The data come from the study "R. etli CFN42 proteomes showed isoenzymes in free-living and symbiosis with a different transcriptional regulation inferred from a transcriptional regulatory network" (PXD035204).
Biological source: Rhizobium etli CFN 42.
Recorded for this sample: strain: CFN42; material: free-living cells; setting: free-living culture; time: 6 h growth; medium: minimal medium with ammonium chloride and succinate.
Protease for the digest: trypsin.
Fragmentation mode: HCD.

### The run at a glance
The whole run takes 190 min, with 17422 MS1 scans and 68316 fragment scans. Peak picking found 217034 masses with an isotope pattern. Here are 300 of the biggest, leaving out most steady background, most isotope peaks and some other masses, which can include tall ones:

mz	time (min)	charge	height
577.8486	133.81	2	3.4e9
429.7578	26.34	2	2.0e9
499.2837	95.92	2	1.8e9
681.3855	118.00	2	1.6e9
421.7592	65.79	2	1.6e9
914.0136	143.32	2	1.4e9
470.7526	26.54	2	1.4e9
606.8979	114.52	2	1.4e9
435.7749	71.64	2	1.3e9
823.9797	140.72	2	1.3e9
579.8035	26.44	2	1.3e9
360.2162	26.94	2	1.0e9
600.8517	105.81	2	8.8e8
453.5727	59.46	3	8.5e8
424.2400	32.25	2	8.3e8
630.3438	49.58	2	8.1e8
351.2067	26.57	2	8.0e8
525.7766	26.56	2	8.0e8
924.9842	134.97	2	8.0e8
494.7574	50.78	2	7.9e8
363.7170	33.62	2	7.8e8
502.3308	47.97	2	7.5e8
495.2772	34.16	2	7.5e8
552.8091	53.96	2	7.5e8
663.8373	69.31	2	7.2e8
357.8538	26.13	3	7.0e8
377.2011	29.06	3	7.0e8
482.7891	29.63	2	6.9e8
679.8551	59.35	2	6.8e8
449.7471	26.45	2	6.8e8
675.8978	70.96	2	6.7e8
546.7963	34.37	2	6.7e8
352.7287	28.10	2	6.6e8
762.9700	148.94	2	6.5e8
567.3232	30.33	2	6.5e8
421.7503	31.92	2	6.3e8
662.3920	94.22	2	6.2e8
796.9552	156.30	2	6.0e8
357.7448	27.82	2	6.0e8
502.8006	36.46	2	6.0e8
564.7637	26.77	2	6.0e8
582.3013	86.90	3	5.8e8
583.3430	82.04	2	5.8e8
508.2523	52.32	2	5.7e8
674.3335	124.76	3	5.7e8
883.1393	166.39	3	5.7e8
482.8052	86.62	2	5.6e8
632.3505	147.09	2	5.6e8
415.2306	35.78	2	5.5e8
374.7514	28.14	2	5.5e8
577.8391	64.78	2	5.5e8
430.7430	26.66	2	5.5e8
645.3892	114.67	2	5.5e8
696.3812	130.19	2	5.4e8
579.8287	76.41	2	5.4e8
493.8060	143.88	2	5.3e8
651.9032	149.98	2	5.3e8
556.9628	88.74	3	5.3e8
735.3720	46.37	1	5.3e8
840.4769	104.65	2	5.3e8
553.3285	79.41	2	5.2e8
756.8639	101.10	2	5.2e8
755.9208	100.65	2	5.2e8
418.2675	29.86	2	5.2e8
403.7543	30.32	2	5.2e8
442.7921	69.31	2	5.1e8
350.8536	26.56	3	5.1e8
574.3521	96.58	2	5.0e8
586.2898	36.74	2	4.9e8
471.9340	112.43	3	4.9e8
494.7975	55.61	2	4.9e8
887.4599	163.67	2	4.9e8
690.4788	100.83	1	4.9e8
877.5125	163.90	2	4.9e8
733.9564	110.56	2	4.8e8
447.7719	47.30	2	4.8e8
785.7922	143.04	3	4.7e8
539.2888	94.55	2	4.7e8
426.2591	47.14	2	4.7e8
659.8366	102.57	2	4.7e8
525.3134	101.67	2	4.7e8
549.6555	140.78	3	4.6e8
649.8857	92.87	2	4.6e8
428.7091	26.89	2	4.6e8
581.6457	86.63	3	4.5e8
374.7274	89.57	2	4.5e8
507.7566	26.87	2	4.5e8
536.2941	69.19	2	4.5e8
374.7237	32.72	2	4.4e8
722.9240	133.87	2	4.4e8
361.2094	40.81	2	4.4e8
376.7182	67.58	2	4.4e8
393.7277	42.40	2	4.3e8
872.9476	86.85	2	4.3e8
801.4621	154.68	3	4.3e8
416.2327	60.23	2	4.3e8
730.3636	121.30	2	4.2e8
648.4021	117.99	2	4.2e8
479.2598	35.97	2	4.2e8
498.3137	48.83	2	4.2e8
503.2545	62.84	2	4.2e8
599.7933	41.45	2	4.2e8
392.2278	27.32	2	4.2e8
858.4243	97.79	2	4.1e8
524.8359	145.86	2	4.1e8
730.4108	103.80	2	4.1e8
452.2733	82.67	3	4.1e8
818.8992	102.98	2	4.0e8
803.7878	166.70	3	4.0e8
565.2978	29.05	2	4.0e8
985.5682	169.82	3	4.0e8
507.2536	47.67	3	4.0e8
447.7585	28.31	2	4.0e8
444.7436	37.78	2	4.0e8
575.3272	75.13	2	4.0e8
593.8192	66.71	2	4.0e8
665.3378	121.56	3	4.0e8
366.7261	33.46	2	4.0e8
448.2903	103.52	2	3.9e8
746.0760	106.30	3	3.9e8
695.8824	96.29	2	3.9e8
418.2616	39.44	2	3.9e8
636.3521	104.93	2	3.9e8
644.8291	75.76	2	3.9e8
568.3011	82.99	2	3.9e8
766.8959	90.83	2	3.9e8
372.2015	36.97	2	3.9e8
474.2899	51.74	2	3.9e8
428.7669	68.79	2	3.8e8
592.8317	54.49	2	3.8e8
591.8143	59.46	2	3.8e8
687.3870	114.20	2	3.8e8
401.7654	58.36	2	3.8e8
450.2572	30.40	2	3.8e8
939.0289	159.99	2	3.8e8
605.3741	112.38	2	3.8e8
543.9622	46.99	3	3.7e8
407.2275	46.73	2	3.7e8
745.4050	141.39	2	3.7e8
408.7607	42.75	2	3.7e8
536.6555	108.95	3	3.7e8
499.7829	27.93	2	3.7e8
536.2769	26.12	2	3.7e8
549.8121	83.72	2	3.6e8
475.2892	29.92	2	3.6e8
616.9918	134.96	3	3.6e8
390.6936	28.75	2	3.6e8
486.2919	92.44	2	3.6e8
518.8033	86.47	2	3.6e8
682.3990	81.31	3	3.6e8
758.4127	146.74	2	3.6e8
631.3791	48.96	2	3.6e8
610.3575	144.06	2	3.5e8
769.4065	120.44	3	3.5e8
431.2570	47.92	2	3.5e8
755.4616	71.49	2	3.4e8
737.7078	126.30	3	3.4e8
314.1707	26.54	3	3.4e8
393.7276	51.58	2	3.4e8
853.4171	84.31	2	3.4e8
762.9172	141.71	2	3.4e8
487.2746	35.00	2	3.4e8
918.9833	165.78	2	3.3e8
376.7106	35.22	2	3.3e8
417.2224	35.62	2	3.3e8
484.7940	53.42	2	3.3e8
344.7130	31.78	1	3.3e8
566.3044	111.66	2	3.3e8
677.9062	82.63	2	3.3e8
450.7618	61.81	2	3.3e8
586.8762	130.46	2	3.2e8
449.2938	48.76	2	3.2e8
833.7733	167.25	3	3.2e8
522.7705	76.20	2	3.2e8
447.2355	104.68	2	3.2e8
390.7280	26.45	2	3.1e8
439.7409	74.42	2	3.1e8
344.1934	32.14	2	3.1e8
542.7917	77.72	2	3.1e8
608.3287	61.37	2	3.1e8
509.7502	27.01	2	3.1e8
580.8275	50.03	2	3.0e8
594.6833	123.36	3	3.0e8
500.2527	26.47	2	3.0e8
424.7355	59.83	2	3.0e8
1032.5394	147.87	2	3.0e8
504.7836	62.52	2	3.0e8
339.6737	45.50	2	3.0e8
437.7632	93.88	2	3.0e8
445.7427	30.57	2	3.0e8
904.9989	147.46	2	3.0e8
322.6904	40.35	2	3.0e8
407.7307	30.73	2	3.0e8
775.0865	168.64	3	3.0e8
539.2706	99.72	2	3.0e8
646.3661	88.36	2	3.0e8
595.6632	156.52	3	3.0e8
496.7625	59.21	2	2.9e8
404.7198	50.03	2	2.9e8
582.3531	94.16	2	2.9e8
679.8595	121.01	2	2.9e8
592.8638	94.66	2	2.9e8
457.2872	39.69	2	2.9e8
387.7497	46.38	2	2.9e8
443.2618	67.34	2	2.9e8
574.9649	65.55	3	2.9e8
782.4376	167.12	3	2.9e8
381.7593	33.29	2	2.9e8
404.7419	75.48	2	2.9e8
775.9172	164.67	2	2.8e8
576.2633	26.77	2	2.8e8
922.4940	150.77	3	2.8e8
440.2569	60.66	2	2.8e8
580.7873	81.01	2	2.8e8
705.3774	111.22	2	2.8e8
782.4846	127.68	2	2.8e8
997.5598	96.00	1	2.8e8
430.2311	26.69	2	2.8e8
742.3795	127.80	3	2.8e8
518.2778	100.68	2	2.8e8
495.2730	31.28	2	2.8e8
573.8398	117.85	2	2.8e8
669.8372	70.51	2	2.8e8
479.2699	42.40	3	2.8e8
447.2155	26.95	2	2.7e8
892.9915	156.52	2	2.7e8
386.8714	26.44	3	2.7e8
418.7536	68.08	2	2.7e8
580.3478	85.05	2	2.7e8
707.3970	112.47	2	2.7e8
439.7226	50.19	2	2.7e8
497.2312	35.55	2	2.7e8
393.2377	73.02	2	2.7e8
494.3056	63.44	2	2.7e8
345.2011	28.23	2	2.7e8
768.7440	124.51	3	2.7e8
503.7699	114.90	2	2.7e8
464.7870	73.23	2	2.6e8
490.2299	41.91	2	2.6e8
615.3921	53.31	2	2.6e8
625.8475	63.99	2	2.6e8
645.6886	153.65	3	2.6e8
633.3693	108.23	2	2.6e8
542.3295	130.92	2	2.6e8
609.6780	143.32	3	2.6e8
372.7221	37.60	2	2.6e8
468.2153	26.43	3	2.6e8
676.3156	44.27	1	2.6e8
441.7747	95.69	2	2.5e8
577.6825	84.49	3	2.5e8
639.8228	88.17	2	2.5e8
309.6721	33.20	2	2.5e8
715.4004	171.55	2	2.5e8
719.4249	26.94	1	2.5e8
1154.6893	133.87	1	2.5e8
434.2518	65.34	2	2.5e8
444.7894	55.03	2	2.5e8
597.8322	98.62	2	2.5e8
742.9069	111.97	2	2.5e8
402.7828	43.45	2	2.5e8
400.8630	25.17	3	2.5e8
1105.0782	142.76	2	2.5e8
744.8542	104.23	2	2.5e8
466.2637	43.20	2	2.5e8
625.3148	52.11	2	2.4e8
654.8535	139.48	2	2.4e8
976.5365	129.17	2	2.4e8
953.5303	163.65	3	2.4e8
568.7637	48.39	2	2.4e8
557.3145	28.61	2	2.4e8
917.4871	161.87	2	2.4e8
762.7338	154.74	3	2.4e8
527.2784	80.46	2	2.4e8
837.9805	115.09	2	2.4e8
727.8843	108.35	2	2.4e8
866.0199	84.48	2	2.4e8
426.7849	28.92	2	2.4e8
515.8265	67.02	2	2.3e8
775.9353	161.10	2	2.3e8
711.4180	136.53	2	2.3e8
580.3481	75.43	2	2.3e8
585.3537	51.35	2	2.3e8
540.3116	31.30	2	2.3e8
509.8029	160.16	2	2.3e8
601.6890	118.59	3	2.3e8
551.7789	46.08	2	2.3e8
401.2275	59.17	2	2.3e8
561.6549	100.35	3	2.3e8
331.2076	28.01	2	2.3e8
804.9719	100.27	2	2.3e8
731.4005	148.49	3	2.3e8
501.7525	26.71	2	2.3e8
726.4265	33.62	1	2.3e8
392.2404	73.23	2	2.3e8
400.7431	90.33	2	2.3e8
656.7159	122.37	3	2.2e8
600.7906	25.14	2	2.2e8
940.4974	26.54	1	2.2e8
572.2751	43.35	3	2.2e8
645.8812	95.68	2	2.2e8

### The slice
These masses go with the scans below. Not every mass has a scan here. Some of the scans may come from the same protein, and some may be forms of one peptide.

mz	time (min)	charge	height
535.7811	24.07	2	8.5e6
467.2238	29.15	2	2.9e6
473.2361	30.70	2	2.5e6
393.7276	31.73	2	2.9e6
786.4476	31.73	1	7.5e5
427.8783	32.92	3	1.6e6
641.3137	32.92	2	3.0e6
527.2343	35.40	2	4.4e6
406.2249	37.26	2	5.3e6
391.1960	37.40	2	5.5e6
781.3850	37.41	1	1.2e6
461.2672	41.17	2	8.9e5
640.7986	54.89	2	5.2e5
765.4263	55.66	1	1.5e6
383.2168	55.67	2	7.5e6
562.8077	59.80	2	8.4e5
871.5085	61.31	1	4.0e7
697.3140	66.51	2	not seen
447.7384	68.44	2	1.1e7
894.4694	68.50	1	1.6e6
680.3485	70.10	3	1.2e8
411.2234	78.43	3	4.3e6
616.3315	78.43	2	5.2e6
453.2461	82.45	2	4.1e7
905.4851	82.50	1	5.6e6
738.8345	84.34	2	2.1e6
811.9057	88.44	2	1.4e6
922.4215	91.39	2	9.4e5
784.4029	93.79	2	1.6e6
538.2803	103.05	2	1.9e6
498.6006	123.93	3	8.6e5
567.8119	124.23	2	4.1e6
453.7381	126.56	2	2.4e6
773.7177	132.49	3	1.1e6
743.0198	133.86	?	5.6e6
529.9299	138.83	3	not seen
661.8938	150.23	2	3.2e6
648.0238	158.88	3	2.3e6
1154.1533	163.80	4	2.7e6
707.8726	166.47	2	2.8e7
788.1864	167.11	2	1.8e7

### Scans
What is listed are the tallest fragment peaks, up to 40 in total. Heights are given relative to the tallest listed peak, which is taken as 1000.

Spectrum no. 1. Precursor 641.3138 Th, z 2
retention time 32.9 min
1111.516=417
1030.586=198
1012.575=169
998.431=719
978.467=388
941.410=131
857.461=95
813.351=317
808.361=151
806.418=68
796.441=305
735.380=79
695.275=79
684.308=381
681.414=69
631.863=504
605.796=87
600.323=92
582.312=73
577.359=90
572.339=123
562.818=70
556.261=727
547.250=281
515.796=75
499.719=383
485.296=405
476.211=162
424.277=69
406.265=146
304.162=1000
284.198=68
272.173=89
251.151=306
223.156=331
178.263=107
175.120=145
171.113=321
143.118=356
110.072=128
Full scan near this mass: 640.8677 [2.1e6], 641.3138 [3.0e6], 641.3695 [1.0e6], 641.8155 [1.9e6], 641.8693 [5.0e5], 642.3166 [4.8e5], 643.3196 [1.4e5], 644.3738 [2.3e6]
Fragment annotation: 304.162 y2; 556.261 y10(2+); 998.431 y9; 1111.516 y10; 978.467 b10; 499.719 y9(2+); 684.308 y6; 143.118 a2; 171.113 b2; 813.351 y7; 547.250 y5; 476.211 y4; 175.120 y1; 941.410 y8; 110.072 imm(H); 605.796 y11(2+); 735.380 b7; 806.418 b8; 284.198 b3
Putative peptide: AVLGQEHAGDER
Certainty: 99%
Source protein: Probable transcriptional regulator protein, TetR family (RHE_CH03289, Q2K533)

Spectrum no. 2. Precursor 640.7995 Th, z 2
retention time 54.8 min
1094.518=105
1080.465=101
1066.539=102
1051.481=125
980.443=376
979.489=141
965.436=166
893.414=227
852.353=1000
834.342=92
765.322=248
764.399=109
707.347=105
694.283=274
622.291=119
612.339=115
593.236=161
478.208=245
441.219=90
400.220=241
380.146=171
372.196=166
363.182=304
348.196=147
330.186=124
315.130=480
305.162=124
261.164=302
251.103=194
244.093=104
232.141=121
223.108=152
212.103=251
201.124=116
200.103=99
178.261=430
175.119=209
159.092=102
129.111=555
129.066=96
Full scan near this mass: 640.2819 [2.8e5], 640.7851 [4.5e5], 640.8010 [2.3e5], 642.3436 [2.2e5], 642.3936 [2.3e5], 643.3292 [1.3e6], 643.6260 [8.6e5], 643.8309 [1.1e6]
Fragment annotation: 980.443 y9; 212.103 b3-H2O; 893.414 y8; 175.119 y1; 1051.481 y10; 232.141 y2; 707.347 y6
Putative peptide: GTAASGENFVDGR
Certainty: 98%
Source protein: Transcriptional regulator protein, AraC family (RHE_PD00173, Q8KL73)

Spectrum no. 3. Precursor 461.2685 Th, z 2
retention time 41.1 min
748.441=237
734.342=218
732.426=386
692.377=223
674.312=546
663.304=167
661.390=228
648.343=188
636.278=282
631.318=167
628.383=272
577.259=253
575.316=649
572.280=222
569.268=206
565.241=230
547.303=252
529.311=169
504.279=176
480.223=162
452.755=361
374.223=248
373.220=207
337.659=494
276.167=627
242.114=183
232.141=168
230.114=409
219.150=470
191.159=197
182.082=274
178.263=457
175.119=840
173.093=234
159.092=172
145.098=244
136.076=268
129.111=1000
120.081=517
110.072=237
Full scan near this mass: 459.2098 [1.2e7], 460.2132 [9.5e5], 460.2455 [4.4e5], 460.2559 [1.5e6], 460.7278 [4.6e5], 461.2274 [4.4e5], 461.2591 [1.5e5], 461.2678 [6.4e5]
Fragment annotation: 175.119 y1; 452.755 prec-NH3(2+); 136.076 imm(Y); 648.343 b6; 631.318 b6-NH3
Putative peptide: RTYGLGVR
Certainty: 35%
Source protein: Peptidoglycan binding protein (LysM domain involved in cell wall degradation) (RHE_CH01416, Q2KAB7), if the peptide is right

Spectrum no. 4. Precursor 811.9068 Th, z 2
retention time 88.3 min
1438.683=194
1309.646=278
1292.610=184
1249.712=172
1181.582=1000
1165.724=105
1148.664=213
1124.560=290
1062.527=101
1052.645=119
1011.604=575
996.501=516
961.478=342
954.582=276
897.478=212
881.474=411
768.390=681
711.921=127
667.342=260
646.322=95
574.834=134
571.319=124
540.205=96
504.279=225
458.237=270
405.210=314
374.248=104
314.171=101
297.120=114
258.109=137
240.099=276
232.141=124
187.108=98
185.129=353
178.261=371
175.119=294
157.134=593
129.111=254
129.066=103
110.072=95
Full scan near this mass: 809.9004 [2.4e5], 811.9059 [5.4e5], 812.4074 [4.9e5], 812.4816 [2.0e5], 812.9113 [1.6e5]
Fragment annotation: 1181.582 y10; 768.390 y6; 157.134 a2; 996.501 y8; 881.474 y7; 185.129 b2; 405.210 y3; 175.119 y1; 1124.560 y9; 1309.646 y11; 240.099 internal-EQ-H2O; 667.342 y5; 504.279 y4; 1438.683 y12; 1292.610 y11-NH3; 258.109 internal-EQ; 314.171 b3; 646.322 y11-H2O(2+)
Putative peptide: AIEQGQDITYVTER
Certainty: 99%
Source protein: Acetate CoA-transferase YdiF (RHE_CH01720, Q2K9H1)

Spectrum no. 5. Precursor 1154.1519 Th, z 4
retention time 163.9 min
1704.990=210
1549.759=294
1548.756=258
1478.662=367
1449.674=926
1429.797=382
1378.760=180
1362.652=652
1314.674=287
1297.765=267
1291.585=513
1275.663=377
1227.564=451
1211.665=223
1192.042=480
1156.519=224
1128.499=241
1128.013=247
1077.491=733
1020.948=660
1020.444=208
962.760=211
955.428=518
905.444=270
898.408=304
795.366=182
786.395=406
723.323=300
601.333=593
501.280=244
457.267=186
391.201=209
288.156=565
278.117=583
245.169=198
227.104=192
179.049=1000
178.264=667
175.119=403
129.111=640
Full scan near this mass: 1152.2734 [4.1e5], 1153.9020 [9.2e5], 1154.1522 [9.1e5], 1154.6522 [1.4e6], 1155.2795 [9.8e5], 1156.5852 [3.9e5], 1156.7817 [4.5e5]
Fragment annotation: none made
Putative peptide: unidentified

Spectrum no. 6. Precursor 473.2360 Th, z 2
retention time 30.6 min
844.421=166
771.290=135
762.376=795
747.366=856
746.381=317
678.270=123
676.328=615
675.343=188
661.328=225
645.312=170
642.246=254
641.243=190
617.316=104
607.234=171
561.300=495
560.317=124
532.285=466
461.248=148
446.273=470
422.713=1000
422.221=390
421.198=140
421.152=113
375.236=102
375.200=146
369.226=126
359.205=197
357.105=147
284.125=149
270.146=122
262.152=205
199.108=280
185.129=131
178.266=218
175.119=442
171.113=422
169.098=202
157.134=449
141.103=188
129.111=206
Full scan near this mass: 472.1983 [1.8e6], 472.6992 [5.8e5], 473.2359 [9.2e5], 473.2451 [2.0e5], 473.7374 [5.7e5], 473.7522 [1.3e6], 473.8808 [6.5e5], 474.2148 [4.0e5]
Fragment annotation: 422.713 y8(2+); 747.366 y7; 676.328 y6; 561.300 y5; 446.273 y4; 175.119 y1; 171.113 a2; 199.108 b2; 169.098 internal-PA; 141.103 internal-PA-CO; 844.421 y8; 284.125 internal-PAD; 270.146 b3; 375.236 y3
Putative peptide: TPADN[+0.9840]ATVR
Certainty: 99%
Source protein: Thioredoxin peroxidase (RHE_CH01791, Q2K9A0)

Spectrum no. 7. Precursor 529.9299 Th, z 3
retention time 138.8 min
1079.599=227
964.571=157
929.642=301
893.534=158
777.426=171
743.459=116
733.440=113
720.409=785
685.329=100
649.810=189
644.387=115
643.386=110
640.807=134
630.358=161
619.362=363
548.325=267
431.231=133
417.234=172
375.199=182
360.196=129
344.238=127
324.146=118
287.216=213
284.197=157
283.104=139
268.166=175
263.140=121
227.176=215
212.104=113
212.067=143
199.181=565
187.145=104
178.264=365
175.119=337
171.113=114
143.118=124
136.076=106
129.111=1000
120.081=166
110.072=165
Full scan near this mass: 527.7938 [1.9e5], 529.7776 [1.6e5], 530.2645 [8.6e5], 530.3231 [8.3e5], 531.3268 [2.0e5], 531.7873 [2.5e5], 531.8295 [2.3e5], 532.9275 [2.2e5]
Fragment annotation: none made
Putative peptide: unassigned

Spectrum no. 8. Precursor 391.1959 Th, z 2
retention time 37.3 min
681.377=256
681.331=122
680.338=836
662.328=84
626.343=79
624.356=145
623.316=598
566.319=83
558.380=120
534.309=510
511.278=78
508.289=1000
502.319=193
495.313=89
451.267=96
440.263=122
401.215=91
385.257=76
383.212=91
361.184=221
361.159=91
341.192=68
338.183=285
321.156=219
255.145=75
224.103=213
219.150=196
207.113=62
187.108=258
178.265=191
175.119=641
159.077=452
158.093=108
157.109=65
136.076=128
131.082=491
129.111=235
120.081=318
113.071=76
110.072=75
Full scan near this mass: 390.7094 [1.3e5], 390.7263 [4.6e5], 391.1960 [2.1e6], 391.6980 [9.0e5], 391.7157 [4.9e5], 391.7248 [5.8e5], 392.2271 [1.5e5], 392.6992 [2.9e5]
Fragment annotation: 508.289 y4; 680.338 y6; 175.119 y1; 623.316 y5; 131.082 a2; 159.077 b2; 338.183 y2; 321.156 y2-NH3; 136.076 imm(Y); 158.093 y1-NH3; 451.267 y3; 662.328 y6-H2O; 157.109 y1-H2O
Putative peptide: TGDGLYR
Certainty: 99%
Source protein: Small-conductance mechanosensitive channel (RHE_CH01401, Q2KAD2)

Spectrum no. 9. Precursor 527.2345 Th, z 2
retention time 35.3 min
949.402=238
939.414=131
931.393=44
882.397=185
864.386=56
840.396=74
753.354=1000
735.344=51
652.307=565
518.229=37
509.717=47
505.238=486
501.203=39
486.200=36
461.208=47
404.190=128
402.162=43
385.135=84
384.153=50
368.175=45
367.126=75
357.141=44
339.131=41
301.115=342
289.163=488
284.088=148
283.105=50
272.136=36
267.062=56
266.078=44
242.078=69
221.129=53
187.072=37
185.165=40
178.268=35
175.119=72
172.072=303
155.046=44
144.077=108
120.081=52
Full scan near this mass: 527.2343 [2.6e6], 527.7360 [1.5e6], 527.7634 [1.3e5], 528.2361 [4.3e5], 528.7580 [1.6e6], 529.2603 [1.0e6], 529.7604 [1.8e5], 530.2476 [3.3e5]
Fragment annotation: 753.354 y6; 652.307 y5; 289.163 y2; 505.238 y4; 301.115 b3; 172.072 b2; 882.397 y7; 284.088 b3-NH3; 939.414 y8; 404.190 y3; 144.077 a2; 385.135 b4-NH3; 175.119 y1; 864.386 y7-H2O; 120.081 imm(F); 735.344 y6-H2O; 283.105 b3-H2O; 384.153 b4-H2O; 461.208 y8-H2O(2+); 368.175 y6-H2O(2+); 155.046 b2-NH3; 402.162 b4; 187.072 internal-GE; 518.229 prec-H2O(2+); 272.136 y2-NH3
Putative peptide: NGETFTDNR
Certainty: 99%
Source protein: Redox protein (RHE_CH02096, Q2K8F6)

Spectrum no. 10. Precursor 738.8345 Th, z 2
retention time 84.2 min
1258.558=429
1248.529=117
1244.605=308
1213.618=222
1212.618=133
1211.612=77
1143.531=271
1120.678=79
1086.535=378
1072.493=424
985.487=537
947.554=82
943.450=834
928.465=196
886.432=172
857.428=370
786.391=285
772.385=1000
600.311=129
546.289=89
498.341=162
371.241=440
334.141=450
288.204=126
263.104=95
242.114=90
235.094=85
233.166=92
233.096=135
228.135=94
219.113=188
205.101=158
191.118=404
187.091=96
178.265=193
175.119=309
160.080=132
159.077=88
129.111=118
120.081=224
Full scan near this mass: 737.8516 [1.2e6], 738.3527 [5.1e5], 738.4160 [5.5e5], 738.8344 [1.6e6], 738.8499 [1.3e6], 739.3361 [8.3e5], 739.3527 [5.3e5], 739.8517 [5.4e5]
Fragment annotation: 772.385 y6; 943.450 y8; 334.141 b3; 1258.558 y11; 1072.493 y9; 191.118 a2; 175.119 y1; 1143.531 y10; 120.081 imm(F); 219.113 b2; 886.432 y7; 288.204 y2; 263.104 internal-FD; 546.289 y4
Putative peptide: AFDAEGNPEEEIR
Certainty: 99%
Source protein: Probable transcriptional regulator protein, TetR family (RHE_CH03289, Q2K533)

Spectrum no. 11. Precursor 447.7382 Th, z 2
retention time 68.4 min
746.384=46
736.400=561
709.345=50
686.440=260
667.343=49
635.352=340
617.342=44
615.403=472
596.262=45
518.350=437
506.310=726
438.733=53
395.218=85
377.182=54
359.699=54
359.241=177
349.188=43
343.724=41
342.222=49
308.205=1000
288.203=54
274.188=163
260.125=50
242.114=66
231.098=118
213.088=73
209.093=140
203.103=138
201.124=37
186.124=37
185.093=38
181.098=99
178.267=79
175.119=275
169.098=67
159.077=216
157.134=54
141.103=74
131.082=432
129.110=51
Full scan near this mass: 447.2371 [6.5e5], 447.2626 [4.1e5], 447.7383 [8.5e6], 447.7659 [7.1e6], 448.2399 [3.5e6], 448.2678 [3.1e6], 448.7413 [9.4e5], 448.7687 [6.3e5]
Fragment annotation: 506.310 y4; 736.400 y6; 131.082 a2; 635.352 y5; 175.119 y1; 159.077 b2; 359.241 y3; 203.103 internal-TE-CO; 231.098 internal-TE; 395.218 y7-H2O(2+); 213.088 internal-TE-H2O; 242.114 b3-H2O; 288.203 y2; 359.699 y6-H2O(2+); 438.733 prec-H2O(2+); 260.125 b3; 617.342 y5-H2O
Putative peptide: SATEFALR
Certainty: 99%
Source protein: Peptidoglycan binding protein (LysM domain involved in cell wall degradation) (RHE_CH01416, Q2KAB7)

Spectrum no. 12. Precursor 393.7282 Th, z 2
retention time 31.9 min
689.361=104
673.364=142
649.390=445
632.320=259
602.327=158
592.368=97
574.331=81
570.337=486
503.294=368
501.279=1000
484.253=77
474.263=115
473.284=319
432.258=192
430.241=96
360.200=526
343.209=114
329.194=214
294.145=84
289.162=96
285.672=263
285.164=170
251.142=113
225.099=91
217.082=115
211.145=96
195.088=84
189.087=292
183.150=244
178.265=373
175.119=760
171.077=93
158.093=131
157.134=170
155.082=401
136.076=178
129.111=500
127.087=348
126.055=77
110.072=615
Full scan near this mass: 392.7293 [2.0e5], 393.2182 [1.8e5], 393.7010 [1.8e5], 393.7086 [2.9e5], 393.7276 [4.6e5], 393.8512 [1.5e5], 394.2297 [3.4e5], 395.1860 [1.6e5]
Fragment annotation: 175.119 y1; 360.200 y3; 473.284 y4; 157.134 a2; 602.327 y5; 158.093 y1-NH3; 289.162 y2
Putative peptide: AIEIANR
Certainty: 85%

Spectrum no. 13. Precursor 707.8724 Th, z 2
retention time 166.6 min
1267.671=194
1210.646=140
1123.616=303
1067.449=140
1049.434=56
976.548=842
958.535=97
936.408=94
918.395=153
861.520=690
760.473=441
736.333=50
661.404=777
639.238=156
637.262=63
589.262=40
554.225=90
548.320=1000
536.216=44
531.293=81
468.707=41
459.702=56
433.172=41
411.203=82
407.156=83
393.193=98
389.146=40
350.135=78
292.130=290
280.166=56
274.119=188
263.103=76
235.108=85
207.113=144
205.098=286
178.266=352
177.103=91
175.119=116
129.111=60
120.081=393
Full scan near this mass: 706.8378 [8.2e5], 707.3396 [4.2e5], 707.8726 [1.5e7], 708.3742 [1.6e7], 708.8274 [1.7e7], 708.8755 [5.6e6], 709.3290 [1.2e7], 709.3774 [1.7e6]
Fragment annotation: 548.320 y4; 976.548 y8; 661.404 y5; 861.520 y7; 760.473 y6; 120.081 imm(F); 1123.616 y9; 292.130 b3; 205.098 b2; 1267.671 y11; 274.119 b3-H2O; 207.113 internal-SF-CO; 1210.646 y10; 175.119 y1; 958.535 y8-H2O; 177.103 a2; 554.225 b5; 235.108 internal-SF; 407.156 internal-GSFD; 531.293 y4-NH3; 350.135 internal-SFD; 263.103 internal-FD; 637.262 b6-H2O; 736.333 b7-H2O; 536.216 b5-H2O
Putative peptide: FGSFDTVLPYLR
Certainty: 99%
Source protein: Thioredoxin peroxidase (RHE_CH01791, Q2K9A0)

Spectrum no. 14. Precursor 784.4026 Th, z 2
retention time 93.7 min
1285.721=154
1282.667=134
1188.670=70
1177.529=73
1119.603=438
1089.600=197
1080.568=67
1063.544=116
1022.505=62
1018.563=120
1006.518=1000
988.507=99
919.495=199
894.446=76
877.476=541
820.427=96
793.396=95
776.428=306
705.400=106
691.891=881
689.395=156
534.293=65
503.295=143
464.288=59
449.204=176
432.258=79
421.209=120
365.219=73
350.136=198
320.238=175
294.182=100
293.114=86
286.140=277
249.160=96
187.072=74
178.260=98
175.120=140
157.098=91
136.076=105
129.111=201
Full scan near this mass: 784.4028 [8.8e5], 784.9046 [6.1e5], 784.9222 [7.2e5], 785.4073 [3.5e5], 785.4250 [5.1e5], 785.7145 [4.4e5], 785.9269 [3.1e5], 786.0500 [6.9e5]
Fragment annotation: 1006.518 y10; 877.476 y9; 1119.603 y11; 776.428 y8; 286.140 b3; 350.136 internal-GEY; 449.204 b4; 689.395 y7; 503.295 y5; 175.120 y1; 1282.667 y12; 421.209 a4; 136.076 imm(Y); 988.507 y10-H2O; 157.098 b2; 293.114 internal-EY; 432.258 y4; 187.072 internal-GE
Putative peptide: VGEYIETSSVAGTVR
Certainty: 99%
Source protein: Small-conductance mechanosensitive channel (RHE_CH01401, Q2KAD2)

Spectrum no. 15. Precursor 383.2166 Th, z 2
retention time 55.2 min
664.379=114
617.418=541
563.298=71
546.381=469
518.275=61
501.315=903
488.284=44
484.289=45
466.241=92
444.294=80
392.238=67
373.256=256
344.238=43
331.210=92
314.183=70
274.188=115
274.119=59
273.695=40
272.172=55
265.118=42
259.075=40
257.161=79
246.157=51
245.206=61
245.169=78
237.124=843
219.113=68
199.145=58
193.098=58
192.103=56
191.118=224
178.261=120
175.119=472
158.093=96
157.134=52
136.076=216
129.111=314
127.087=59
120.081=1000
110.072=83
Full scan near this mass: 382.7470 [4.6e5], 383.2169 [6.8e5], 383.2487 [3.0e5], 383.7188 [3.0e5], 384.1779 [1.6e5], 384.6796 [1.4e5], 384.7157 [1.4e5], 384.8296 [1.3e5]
Fragment annotation: 501.315 y5; 237.124 a2; 175.119 y1; 136.076 imm(Y); 274.188 y2; 664.379 y6; 158.093 y1-NH3; 331.210 y3; 444.294 y4; 257.161 y2-NH3; 314.183 y3-NH3; 484.289 y5-NH3; 265.118 b2
Putative peptide: TYGLGVR
Certainty: 99%
Source protein: Peptidoglycan binding protein (LysM domain involved in cell wall degradation) (RHE_CH01416, Q2KAB7)

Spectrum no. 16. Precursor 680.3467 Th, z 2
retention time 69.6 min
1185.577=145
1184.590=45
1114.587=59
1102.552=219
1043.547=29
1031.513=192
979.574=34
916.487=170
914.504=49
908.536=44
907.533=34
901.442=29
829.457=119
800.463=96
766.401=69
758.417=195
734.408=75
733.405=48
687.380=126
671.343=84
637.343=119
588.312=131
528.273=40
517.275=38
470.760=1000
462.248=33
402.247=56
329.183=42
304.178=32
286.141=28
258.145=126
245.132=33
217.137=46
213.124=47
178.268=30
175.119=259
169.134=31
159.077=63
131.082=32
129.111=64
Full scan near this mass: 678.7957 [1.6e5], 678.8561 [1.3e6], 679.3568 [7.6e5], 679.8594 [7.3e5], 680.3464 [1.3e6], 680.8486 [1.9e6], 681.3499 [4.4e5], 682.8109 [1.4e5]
Fragment annotation: 175.119 y1; 1102.552 y11; 758.417 y7; 1031.513 y10; 916.487 y9; 1185.577 b13; 588.312 y5; 258.145 b3; 687.380 y6; 829.457 y8; 671.343 prec-H2O(2+); 159.077 b2; 402.247 y3; 1184.590 y12-NH3; 329.183 b4; 517.275 y4; 131.082 a2; 286.141 internal-VAD
Putative peptide: SAVADSAAVADQVR
Certainty: 99%
Source protein: Peptidoglycan binding protein (LysM domain involved in cell wall degradation) (RHE_CH01416, Q2KAB7)

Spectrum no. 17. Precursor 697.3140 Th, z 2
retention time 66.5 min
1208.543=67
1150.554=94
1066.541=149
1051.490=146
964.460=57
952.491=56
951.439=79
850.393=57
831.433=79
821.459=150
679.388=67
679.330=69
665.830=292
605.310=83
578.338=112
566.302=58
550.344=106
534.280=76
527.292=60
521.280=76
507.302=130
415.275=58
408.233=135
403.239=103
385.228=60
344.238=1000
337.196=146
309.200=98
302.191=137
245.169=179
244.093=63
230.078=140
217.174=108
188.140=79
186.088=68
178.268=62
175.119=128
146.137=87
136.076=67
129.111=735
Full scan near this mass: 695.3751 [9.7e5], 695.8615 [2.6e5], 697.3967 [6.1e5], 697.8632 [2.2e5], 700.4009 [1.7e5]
Fragment annotation: 175.119 y1; 605.310 y5; 951.439 y8; 186.088 b2; 1208.543 y10; 850.393 y7
Putative peptide: GQEQTNMGLMER
Certainty: 90%
Source protein: Probable transcriptional regulator protein, AraC family (RHE_PE00361, Q2K102)

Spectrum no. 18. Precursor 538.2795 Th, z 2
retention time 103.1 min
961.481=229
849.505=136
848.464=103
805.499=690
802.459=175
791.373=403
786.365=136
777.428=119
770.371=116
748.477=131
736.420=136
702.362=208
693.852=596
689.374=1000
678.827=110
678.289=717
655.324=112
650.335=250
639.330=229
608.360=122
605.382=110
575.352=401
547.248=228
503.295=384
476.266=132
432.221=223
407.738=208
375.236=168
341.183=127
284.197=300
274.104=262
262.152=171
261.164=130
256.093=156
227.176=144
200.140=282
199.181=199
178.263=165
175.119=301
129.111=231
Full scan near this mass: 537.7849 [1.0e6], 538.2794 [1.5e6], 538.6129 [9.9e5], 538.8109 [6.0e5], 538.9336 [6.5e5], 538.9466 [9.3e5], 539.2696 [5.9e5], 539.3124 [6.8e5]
Fragment annotation: 689.374 y5; 503.295 y4; 175.119 y1; 274.104 b3; 802.459 y6; 262.152 y2; 375.236 y3; 256.093 b3-H2O
Putative peptide: GDTLWQISR
Certainty: 99%
Source protein: Peptidoglycan binding protein (LysM domain involved in cell wall degradation) (RHE_CH01416, Q2KAB7)
Likely co-fragmented peptide: LGLIMDAGER [z=2] - 284.197 b3; 432.221 y4; 547.248 y5; 678.289 y6; 791.373 y7; 961.481 y9

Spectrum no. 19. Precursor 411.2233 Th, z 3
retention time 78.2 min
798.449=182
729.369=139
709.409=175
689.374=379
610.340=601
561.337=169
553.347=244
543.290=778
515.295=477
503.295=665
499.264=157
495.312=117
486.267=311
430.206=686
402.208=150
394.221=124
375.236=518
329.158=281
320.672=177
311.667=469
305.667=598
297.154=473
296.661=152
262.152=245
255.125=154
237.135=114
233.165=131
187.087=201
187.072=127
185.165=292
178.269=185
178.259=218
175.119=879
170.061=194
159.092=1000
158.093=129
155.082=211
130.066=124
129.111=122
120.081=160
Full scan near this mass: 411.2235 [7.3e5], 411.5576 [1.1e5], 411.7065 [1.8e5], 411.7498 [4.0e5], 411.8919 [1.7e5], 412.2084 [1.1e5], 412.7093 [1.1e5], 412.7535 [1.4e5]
Against scan 18, this peptide measures about 156.10 Da heavier. Shared peaks include scan 18's y1, y2, y3, y4 and y5. Moved by the same mass: scan 18's b3 to 430.206 (b4 here).
Fragment annotation: 159.092 imm(W); 175.119 y1; 543.290 b5; 430.206 b4; 503.295 y4; 375.236 y3; 515.295 a5; 689.374 y5; 486.267 y4-NH3; 329.158 b3; 262.152 y2; 402.208 a4; 729.369 b6; 158.093 y1-NH3
Putative peptide: RGDTLWQISR
Certainty: 99%
Source protein: Peptidoglycan binding protein (LysM domain involved in cell wall degradation) (RHE_CH01416, Q2KAB7)

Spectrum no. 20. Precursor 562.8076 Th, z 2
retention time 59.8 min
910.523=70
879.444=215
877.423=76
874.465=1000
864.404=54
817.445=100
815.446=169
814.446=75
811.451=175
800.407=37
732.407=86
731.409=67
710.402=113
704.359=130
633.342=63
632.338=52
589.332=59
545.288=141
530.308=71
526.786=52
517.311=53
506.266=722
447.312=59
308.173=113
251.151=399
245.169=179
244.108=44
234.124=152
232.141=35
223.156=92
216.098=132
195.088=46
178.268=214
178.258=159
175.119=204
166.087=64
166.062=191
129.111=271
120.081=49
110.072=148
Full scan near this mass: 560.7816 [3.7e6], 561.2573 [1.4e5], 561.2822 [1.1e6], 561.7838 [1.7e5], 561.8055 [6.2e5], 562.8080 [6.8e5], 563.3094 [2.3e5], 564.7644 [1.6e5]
Fragment annotation: 874.465 y8; 506.266 y9(2+); 251.151 b2; 175.119 y1; 110.072 imm(H); 704.359 y6; 308.173 b3; 817.445 y7; 223.156 a2; 589.332 y5; 195.088 internal-HG
Putative peptide: IHGIDETLAR
Certainty: 99%
Source protein: Small-conductance mechanosensitive channel (RHE_CH01401, Q2KAD2)

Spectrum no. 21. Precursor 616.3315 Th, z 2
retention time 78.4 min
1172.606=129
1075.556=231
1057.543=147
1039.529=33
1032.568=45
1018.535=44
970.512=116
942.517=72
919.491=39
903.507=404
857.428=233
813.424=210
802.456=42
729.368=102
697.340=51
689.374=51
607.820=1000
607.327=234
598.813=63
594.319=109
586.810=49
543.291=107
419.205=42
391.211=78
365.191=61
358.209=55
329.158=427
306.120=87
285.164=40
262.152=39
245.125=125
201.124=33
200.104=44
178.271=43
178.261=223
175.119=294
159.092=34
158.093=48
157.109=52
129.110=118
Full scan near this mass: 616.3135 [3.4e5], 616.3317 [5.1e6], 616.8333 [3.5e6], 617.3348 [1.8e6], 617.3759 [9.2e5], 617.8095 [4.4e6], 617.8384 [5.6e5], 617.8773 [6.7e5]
The same neutral mass as scan 19, in a different charge state and at about the same time. The peaks in common include scan 19's b3, b5, b6, y1, y2 and y5.
Fragment annotation: 607.820 prec-NH3(2+); 329.158 b3; 903.507 y7; 175.119 y1; 607.327 prec-H2O(2+); 857.428 b7; 1075.556 y9; 1057.543 b9; 245.125 y2-NH3; 970.512 b8; 543.291 b5; 729.368 b6; 942.517 a8; 365.191 b6(2+); 358.209 y3-NH3; 157.109 y1-H2O; 689.374 y5; 158.093 y1-NH3; 1018.535 y8; 802.456 y6; 262.152 y2; 159.092 imm(W); 1039.529 b9-H2O; 201.124 internal-IS
Putative peptide: RGDTLWQISR
Certainty: 99%
Source protein: Peptidoglycan binding protein (LysM domain involved in cell wall degradation) (RHE_CH01416, Q2KAB7)

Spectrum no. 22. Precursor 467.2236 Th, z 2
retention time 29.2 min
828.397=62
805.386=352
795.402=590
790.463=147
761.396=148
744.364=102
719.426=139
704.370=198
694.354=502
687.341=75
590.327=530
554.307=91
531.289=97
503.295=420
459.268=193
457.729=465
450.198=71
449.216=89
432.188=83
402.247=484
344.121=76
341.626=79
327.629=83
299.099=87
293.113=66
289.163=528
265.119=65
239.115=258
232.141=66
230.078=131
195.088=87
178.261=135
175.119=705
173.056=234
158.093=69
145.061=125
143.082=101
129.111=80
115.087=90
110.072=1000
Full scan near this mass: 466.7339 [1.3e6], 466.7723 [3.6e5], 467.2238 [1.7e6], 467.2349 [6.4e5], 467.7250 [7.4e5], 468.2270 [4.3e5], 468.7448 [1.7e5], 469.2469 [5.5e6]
Fragment annotation: 175.119 y1; 590.327 y6; 289.163 y3; 402.247 y4; 503.295 y5; 173.056 b2; 704.370 y7; 761.396 y8; 230.078 b3; 145.061 a2; 744.364 y8-NH3; 344.121 b4; 687.341 y7-NH3; 158.093 y1-NH3; 232.141 y2
Putative peptide: DGGNSTLGGR
Certainty: 99%
Source protein: Small-conductance mechanosensitive channel (RHE_CH01401, Q2KAD2)

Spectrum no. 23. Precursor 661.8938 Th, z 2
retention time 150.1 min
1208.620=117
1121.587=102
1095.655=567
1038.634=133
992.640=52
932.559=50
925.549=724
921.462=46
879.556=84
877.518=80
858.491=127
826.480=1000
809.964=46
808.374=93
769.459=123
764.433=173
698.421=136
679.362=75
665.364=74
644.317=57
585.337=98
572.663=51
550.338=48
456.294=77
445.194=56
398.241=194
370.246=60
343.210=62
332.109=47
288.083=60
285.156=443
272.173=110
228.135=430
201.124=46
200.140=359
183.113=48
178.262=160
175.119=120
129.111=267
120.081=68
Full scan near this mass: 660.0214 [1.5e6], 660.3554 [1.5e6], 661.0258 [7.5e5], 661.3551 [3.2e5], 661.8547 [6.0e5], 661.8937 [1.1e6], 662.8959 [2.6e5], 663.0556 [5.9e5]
Fragment annotation: 826.480 y8; 925.549 y9; 1095.655 y11; 285.156 b3; 228.135 b2; 200.140 a2; 398.241 b4; 698.421 y6; 1038.634 y10; 769.459 y7; 175.119 y1; 272.173 y2; 585.337 y5; 456.294 y4; 343.210 y3; 370.246 a4
Putative peptide: NLGLVGAIELAPR
Certainty: 99%
Source protein: Probable beta-alanine-pyruvate aminotransferase protein (RHE_PF00434, Q2JYL2)
Likely co-fragmented peptide: ISDEIVDLVYR [z=2] - 201.124 b2; 445.194 b4; 550.338 y4; 665.364 y5; 764.433 y6; 877.518 y7; 1121.587 y9; 1208.620 y10

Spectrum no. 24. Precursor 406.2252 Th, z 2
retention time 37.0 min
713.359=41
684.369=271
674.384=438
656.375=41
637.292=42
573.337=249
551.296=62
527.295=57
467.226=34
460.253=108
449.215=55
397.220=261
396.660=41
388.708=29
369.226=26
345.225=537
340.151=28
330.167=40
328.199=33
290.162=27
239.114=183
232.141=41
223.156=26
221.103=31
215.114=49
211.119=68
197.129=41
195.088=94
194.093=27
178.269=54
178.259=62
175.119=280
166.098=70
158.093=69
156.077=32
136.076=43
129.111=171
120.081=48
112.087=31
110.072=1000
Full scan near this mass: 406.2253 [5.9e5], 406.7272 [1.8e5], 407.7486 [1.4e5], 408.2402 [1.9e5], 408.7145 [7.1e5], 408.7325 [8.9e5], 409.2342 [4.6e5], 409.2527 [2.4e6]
Fragment annotation: 110.072 imm(H); 345.225 y3; 674.384 y6; 175.119 y1; 397.220 prec-H2O(2+); 573.337 y5; 239.114 b2; 460.253 y4; 158.093 y1-NH3; 211.119 a2; 449.215 b4-H2O; 215.114 y2-NH3; 232.141 y2; 656.375 y6-H2O; 330.167 internal-TLD; 467.226 b4; 328.199 y3-NH3; 221.103 b2-H2O; 112.087 imm(R-NH3)
Putative peptide: HTLDIGR
Certainty: 99%
Source protein: Probable beta-alanine-pyruvate aminotransferase protein (RHE_PF00434, Q2JYL2)

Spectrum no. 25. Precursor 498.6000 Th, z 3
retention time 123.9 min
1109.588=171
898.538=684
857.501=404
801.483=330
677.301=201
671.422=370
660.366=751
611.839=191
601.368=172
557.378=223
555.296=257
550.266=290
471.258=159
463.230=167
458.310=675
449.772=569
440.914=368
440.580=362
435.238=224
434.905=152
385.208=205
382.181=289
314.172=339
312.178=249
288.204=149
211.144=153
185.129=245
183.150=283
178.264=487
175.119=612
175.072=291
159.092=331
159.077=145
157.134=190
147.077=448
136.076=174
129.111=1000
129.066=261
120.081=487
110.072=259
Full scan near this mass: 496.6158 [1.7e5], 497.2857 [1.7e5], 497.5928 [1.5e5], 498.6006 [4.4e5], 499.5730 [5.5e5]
Fragment annotation: 660.366 y11(2+); 458.310 y4; 175.119 y1; 147.077 a2; 857.501 y7; 671.422 y6; 440.914 y11(3+) iso1; 440.580 y11(3+); 159.092 imm(W); 175.072 b2; 183.150 internal-PI-CO; 110.072 imm(H); 555.296 y9(2+); 557.378 y5; 385.208 b4; 611.839 y10(2+); 1109.588 y9; 463.230 internal-PIDH; 211.144 internal-PI; 288.204 y2
Putative peptide: SSPIDHWNVGILR
Certainty: 99%
Source protein: Probable transcriptional regulator protein, AraC family (RHE_PE00361, Q2K102)

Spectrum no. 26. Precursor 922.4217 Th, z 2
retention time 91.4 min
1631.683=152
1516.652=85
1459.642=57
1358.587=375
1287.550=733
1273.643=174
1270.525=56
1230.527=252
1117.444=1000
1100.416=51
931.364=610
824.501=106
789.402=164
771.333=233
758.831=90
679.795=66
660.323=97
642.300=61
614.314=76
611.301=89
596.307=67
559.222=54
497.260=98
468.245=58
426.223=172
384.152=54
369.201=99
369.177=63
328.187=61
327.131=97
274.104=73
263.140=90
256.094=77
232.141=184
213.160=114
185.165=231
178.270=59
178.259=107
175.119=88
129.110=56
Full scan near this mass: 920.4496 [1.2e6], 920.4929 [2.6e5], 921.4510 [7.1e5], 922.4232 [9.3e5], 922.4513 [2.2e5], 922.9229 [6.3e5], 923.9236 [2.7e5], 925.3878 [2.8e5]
Fragment annotation: 1117.444 y9; 1287.550 y11; 931.364 y8; 1358.587 y12; 1230.527 y10; 771.333 y7; 185.165 a2; 232.141 y2; 426.223 y4; 1631.683 y15; 213.160 b2; 369.201 y3; 497.260 y5; 758.831 y14(2+); 611.301 y6; 175.119 y1; 1516.652 y14; 256.094 internal-DGT-H2O; 614.314 b7; 274.104 internal-DGT; 596.307 b7-H2O; 679.795 y12(2+); 328.187 b3; 468.245 b5-H2O; 1459.642 y13; 1270.525 y11-NH3; 559.222 y9(2+); 1100.416 y9-NH3
Putative peptide: VLDGTAGLWC[+57.0215]C[+57.0215]NAGHGR
Certainty: 99%
Source protein: Probable beta-alanine-pyruvate aminotransferase protein (RHE_PF00434, Q2JYL2)

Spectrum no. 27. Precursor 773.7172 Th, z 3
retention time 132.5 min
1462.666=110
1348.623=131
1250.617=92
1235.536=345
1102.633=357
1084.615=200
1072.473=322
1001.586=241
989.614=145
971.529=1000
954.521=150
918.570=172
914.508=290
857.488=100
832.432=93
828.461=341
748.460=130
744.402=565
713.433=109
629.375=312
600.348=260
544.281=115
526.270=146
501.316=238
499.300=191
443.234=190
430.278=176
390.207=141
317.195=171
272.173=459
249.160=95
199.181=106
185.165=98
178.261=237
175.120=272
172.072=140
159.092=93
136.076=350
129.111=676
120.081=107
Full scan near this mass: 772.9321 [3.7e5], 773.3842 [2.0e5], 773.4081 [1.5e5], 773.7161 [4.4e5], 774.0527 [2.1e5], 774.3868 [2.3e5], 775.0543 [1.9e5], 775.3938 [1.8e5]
Fragment annotation: 971.529 y10; 744.402 y7; 136.076 imm(Y); 1235.536 b11; 1072.473 b10; 629.375 y6; 914.508 y9; 175.120 y1; 501.316 y5; 1084.615 y11; 430.278 y4; 317.195 y3; 172.072 b2; 1348.623 b12; 1462.666 b14; 857.488 y8
Putative peptide: GNLTYEHEGAYLGGLDQALAAR
Certainty: 99%
Source protein: Acetate CoA-transferase YdiF (RHE_CH01720, Q2K9H1)

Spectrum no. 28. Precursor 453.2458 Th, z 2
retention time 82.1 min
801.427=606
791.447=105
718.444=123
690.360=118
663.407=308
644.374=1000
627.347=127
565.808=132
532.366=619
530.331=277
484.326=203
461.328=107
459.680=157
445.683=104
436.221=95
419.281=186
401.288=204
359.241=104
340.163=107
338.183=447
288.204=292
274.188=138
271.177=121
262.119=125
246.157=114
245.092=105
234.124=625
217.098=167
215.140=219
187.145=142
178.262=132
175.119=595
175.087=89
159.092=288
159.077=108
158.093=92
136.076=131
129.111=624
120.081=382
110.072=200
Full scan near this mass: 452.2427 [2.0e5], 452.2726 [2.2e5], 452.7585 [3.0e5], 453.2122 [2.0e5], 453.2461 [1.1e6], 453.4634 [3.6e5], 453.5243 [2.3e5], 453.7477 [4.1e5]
Fragment annotation: 644.374 y5; 234.124 a2; 175.119 y1; 120.081 imm(F); 288.204 y2; 530.331 y4; 401.288 y3; 627.347 y5-NH3; 262.119 b2; 271.177 y2-NH3; 245.092 b2-NH3; 791.447 y6; 158.093 y1-NH3
Putative peptide: NFNEILR
Certainty: 99%
Source protein: Thioredoxin peroxidase (RHE_CH01791, Q2K9A0)

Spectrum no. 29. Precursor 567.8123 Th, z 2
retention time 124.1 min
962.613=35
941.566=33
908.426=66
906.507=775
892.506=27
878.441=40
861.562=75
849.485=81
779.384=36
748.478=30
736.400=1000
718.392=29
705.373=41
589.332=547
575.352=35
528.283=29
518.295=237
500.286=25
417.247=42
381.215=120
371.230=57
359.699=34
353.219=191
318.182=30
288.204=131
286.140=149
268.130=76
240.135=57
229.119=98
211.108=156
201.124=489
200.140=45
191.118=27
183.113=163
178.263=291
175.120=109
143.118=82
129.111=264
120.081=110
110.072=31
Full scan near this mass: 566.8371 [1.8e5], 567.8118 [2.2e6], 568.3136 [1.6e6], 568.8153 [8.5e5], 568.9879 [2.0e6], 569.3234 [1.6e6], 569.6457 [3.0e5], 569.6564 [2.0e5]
Fragment annotation: 736.400 y6; 906.507 y8; 589.332 y5; 201.124 a2; 518.295 y4; 211.108 b2-H2O; 286.140 b3; 288.204 y2; 381.215 b4-H2O; 120.081 imm(F); 175.120 y1; 229.119 b2; 849.485 y7; 268.130 b3-H2O; 417.247 y3; 359.699 y6-H2O(2+); 318.182 internal-GLF; 528.283 b5-H2O; 718.392 y6-H2O; 500.286 y4-H2O
Putative peptide: EVGLFATELR
Certainty: 99%
Source protein: Small-conductance mechanosensitive channel (RHE_CH01401, Q2KAD2)

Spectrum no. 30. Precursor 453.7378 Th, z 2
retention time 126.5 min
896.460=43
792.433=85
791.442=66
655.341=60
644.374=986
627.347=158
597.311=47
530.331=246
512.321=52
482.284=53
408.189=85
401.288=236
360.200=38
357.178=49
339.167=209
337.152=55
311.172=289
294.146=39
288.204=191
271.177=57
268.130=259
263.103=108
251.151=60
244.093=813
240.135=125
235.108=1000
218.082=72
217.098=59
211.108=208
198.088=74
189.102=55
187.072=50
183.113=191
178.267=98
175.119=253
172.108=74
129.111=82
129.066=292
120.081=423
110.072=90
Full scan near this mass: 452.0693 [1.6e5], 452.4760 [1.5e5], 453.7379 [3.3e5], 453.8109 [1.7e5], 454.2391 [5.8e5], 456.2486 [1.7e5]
Compared with scan 28, the neutral mass is about 0.98 Da heavier. The peaks in common include scan 28's y1, y2, y3, y4, y5 and y6. Moved by the same mass: scan 28's b2 to 263.103.
Fragment annotation: 235.108 a2; 644.374 y5; 244.093 internal-NE; 120.081 imm(F); 175.119 y1; 530.331 y4; 401.288 y3; 339.167 internal-NEI-H2O; 288.204 y2; 627.347 y5-NH3; 263.103 b2; 791.442 y6; 271.177 y2-NH3; 512.321 y4-H2O; 357.178 internal-NEI
Putative peptide: N[+0.9840]FNEILR
Certainty: 98%
Source protein: Thioredoxin peroxidase (RHE_CH01791, Q2K9A0)

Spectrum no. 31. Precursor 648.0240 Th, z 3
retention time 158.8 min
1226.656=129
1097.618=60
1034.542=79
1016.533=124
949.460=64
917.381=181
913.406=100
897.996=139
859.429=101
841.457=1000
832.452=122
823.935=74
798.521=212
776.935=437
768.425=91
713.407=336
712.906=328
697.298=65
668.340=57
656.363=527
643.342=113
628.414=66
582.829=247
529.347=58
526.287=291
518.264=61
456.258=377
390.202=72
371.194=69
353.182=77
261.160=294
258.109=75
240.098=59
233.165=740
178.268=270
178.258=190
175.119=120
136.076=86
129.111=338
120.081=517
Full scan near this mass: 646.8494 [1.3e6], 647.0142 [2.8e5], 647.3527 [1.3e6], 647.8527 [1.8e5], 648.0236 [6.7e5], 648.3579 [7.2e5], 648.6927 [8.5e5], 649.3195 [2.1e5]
Fragment annotation: 841.457 y15(2+); 233.165 a2; 656.363 y12(2+); 120.081 imm(F); 776.935 y14(2+); 456.258 y4; 713.407 y13(2+) iso1; 712.906 y13(2+); 261.160 b2; 526.287 y10(2+); 582.829 y11(2+); 897.996 y16(2+); 832.452 y15-H2O(2+); 768.425 y14-NH3(2+); 1034.542 y10-NH3; 353.182 internal-LEQ-H2O; 258.109 internal-EQ; 390.202 b3; 371.194 internal-LEQ; 518.264 b4; 240.098 internal-EQ-H2O; 668.340 y6
Putative peptide: FLEQLFIGGLRPDSPRP
Certainty: 99%
Source protein: Probable transcriptional regulator protein, TetR family (RHE_CH03289, Q2K533)

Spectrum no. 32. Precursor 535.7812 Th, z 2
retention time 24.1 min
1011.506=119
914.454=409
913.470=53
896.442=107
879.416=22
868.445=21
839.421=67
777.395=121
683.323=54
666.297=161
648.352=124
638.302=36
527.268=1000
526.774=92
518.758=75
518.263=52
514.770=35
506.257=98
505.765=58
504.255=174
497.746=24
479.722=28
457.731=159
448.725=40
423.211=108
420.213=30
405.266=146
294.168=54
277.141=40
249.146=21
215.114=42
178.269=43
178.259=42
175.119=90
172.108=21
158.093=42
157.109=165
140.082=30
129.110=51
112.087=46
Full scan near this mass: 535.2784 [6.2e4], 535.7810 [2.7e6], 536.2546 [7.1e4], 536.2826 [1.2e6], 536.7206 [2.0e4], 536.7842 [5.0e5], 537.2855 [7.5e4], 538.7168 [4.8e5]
Fragment annotation: 157.109 y1-H2O; 648.352 y5; 175.119 y1; 518.263 b5; 112.087 imm(R-NH3); 158.093 y1-NH3; 215.114 y2-NH3; 868.445 y7
Putative peptide: SLGYPYRGR as its M+2 isotope
Certainty: 45%
Source protein: Probable transcriptional regulator protein, AraC family (RHE_PE00361, Q2K102), if the peptide is right

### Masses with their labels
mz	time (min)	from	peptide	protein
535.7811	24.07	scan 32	SLGYPYRGR as its M+2 isotope (only a guess)	Probable transcriptional regulator protein, AraC family (Q2K102), if the peptide is right
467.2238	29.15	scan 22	DGGNSTLGGR	Small-conductance mechanosensitive channel (Q2KAD2)
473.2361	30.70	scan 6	TPADN[+0.9840]ATVR	Thioredoxin peroxidase (Q2K9A0)
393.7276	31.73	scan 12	AIEIANR	-
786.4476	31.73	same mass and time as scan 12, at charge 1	AIEIANR	-
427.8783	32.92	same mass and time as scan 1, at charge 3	AVLGQEHAGDER	Probable transcriptional regulator protein, TetR family (Q2K533)
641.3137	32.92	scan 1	AVLGQEHAGDER	Probable transcriptional regulator protein, TetR family (Q2K533)
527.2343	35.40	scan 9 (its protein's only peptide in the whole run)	NGETFTDNR	Redox protein (Q2K8F6) (rests on one peptide)
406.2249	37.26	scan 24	HTLDIGR	Probable beta-alanine-pyruvate aminotransferase protein (Q2JYL2)
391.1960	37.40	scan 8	TGDGLYR	Small-conductance mechanosensitive channel (Q2KAD2)
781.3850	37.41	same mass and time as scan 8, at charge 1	TGDGLYR	Small-conductance mechanosensitive channel (Q2KAD2)
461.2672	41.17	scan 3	RTYGLGVR (only a guess)	Peptidoglycan binding protein (LysM domain involved in cell wall degradation) (Q2KAB7), if the peptide is right
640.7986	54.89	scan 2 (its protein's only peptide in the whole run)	GTAASGENFVDGR	Transcriptional regulator protein, AraC family (Q8KL73) (rests on one peptide)
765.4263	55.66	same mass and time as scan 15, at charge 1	TYGLGVR	Peptidoglycan binding protein (LysM domain involved in cell wall degradation) (Q2KAB7)
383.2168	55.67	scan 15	TYGLGVR	Peptidoglycan binding protein (LysM domain involved in cell wall degradation) (Q2KAB7)
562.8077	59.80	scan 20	IHGIDETLAR	Small-conductance mechanosensitive channel (Q2KAD2)
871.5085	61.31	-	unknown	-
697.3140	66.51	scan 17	GQEQTNMGLMER	Probable transcriptional regulator protein, AraC family (Q2K102)
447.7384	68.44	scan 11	SATEFALR	Peptidoglycan binding protein (LysM domain involved in cell wall degradation) (Q2KAB7)
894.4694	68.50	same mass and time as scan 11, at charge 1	SATEFALR	Peptidoglycan binding protein (LysM domain involved in cell wall degradation) (Q2KAB7)
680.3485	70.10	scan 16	SAVADSAAVADQVR	Peptidoglycan binding protein (LysM domain involved in cell wall degradation) (Q2KAB7)
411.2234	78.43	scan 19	RGDTLWQISR	Peptidoglycan binding protein (LysM domain involved in cell wall degradation) (Q2KAB7)
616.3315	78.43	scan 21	RGDTLWQISR	Peptidoglycan binding protein (LysM domain involved in cell wall degradation) (Q2KAB7)
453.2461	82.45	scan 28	NFNEILR	Thioredoxin peroxidase (Q2K9A0)
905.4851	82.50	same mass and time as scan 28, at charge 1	NFNEILR	Thioredoxin peroxidase (Q2K9A0)
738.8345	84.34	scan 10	AFDAEGNPEEEIR	Probable transcriptional regulator protein, TetR family (Q2K533)
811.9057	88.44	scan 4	AIEQGQDITYVTER	Acetate CoA-transferase YdiF (Q2K9H1)
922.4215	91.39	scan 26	VLDGTAGLWC[+57.0215]C[+57.0215]NAGHGR	Probable beta-alanine-pyruvate aminotransferase protein (Q2JYL2)
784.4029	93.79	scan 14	VGEYIETSSVAGTVR	Small-conductance mechanosensitive channel (Q2KAD2)
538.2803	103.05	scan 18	GDTLWQISR	Peptidoglycan binding protein (LysM domain involved in cell wall degradation) (Q2KAB7)
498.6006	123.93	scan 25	SSPIDHWNVGILR	Probable transcriptional regulator protein, AraC family (Q2K102)
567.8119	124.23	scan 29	EVGLFATELR	Small-conductance mechanosensitive channel (Q2KAD2)
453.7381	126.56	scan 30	N[+0.9840]FNEILR	Thioredoxin peroxidase (Q2K9A0)
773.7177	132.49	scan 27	GNLTYEHEGAYLGGLDQALAAR	Acetate CoA-transferase YdiF (Q2K9H1)
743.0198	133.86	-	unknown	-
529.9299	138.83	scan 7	unknown	-
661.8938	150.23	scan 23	NLGLVGAIELAPR	Probable beta-alanine-pyruvate aminotransferase protein (Q2JYL2)
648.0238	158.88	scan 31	FLEQLFIGGLRPDSPRP	Probable transcriptional regulator protein, TetR family (Q2K533)
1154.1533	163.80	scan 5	unknown	-
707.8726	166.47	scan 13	FGSFDTVLPYLR	Thioredoxin peroxidase (Q2K9A0)
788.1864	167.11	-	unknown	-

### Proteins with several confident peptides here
- Scans 1, 10 and 31: 3 peptides of Probable transcriptional regulator protein, TetR family (RHE_CH03289, Q2K533). These scans cover residues 83-95, 182-193 and 200-216 of its 216 residues.
- Scans 4 and 27: 2 peptides of Acetate CoA-transferase YdiF (RHE_CH01720, Q2K9H1). These scans cover residues 198-219 and 461-474 of its 544 residues.
- Scans 6, 13, 28 and 30: 3 peptides of Thioredoxin peroxidase (RHE_CH01791, Q2K9A0). These scans cover residues 123-131, 155-161 and 201-212 of its 219 residues.
- Scans 8, 14, 20, 22 and 29: 5 peptides of Small-conductance mechanosensitive channel (RHE_CH01401, Q2KAD2). These scans cover residues 58-67, 132-163 and 272-281 of its 293 residues.
- Scans 11, 15, 16, 18, 19 and 21: 5 peptides of Peptidoglycan binding protein (LysM domain involved in cell wall degradation) (RHE_CH01416, Q2KAB7). These scans cover residues 59-72, 520-527, 619-628 and 630-636 of its 683 residues. Scan 3 may belong here too.
- Scans 17 and 25: 2 peptides of Probable transcriptional regulator protein, AraC family (RHE_PE00361, Q2K102). These scans cover residues 116-128 and 242-253 of its 380 residues. Scan 32 may belong here too.
- Scans 23, 24 and 26: 3 peptides of Probable beta-alanine-pyruvate aminotransferase protein (RHE_PF00434, Q2JYL2). These scans cover residues 48-64, 182-188 and 375-387 of its 444 residues.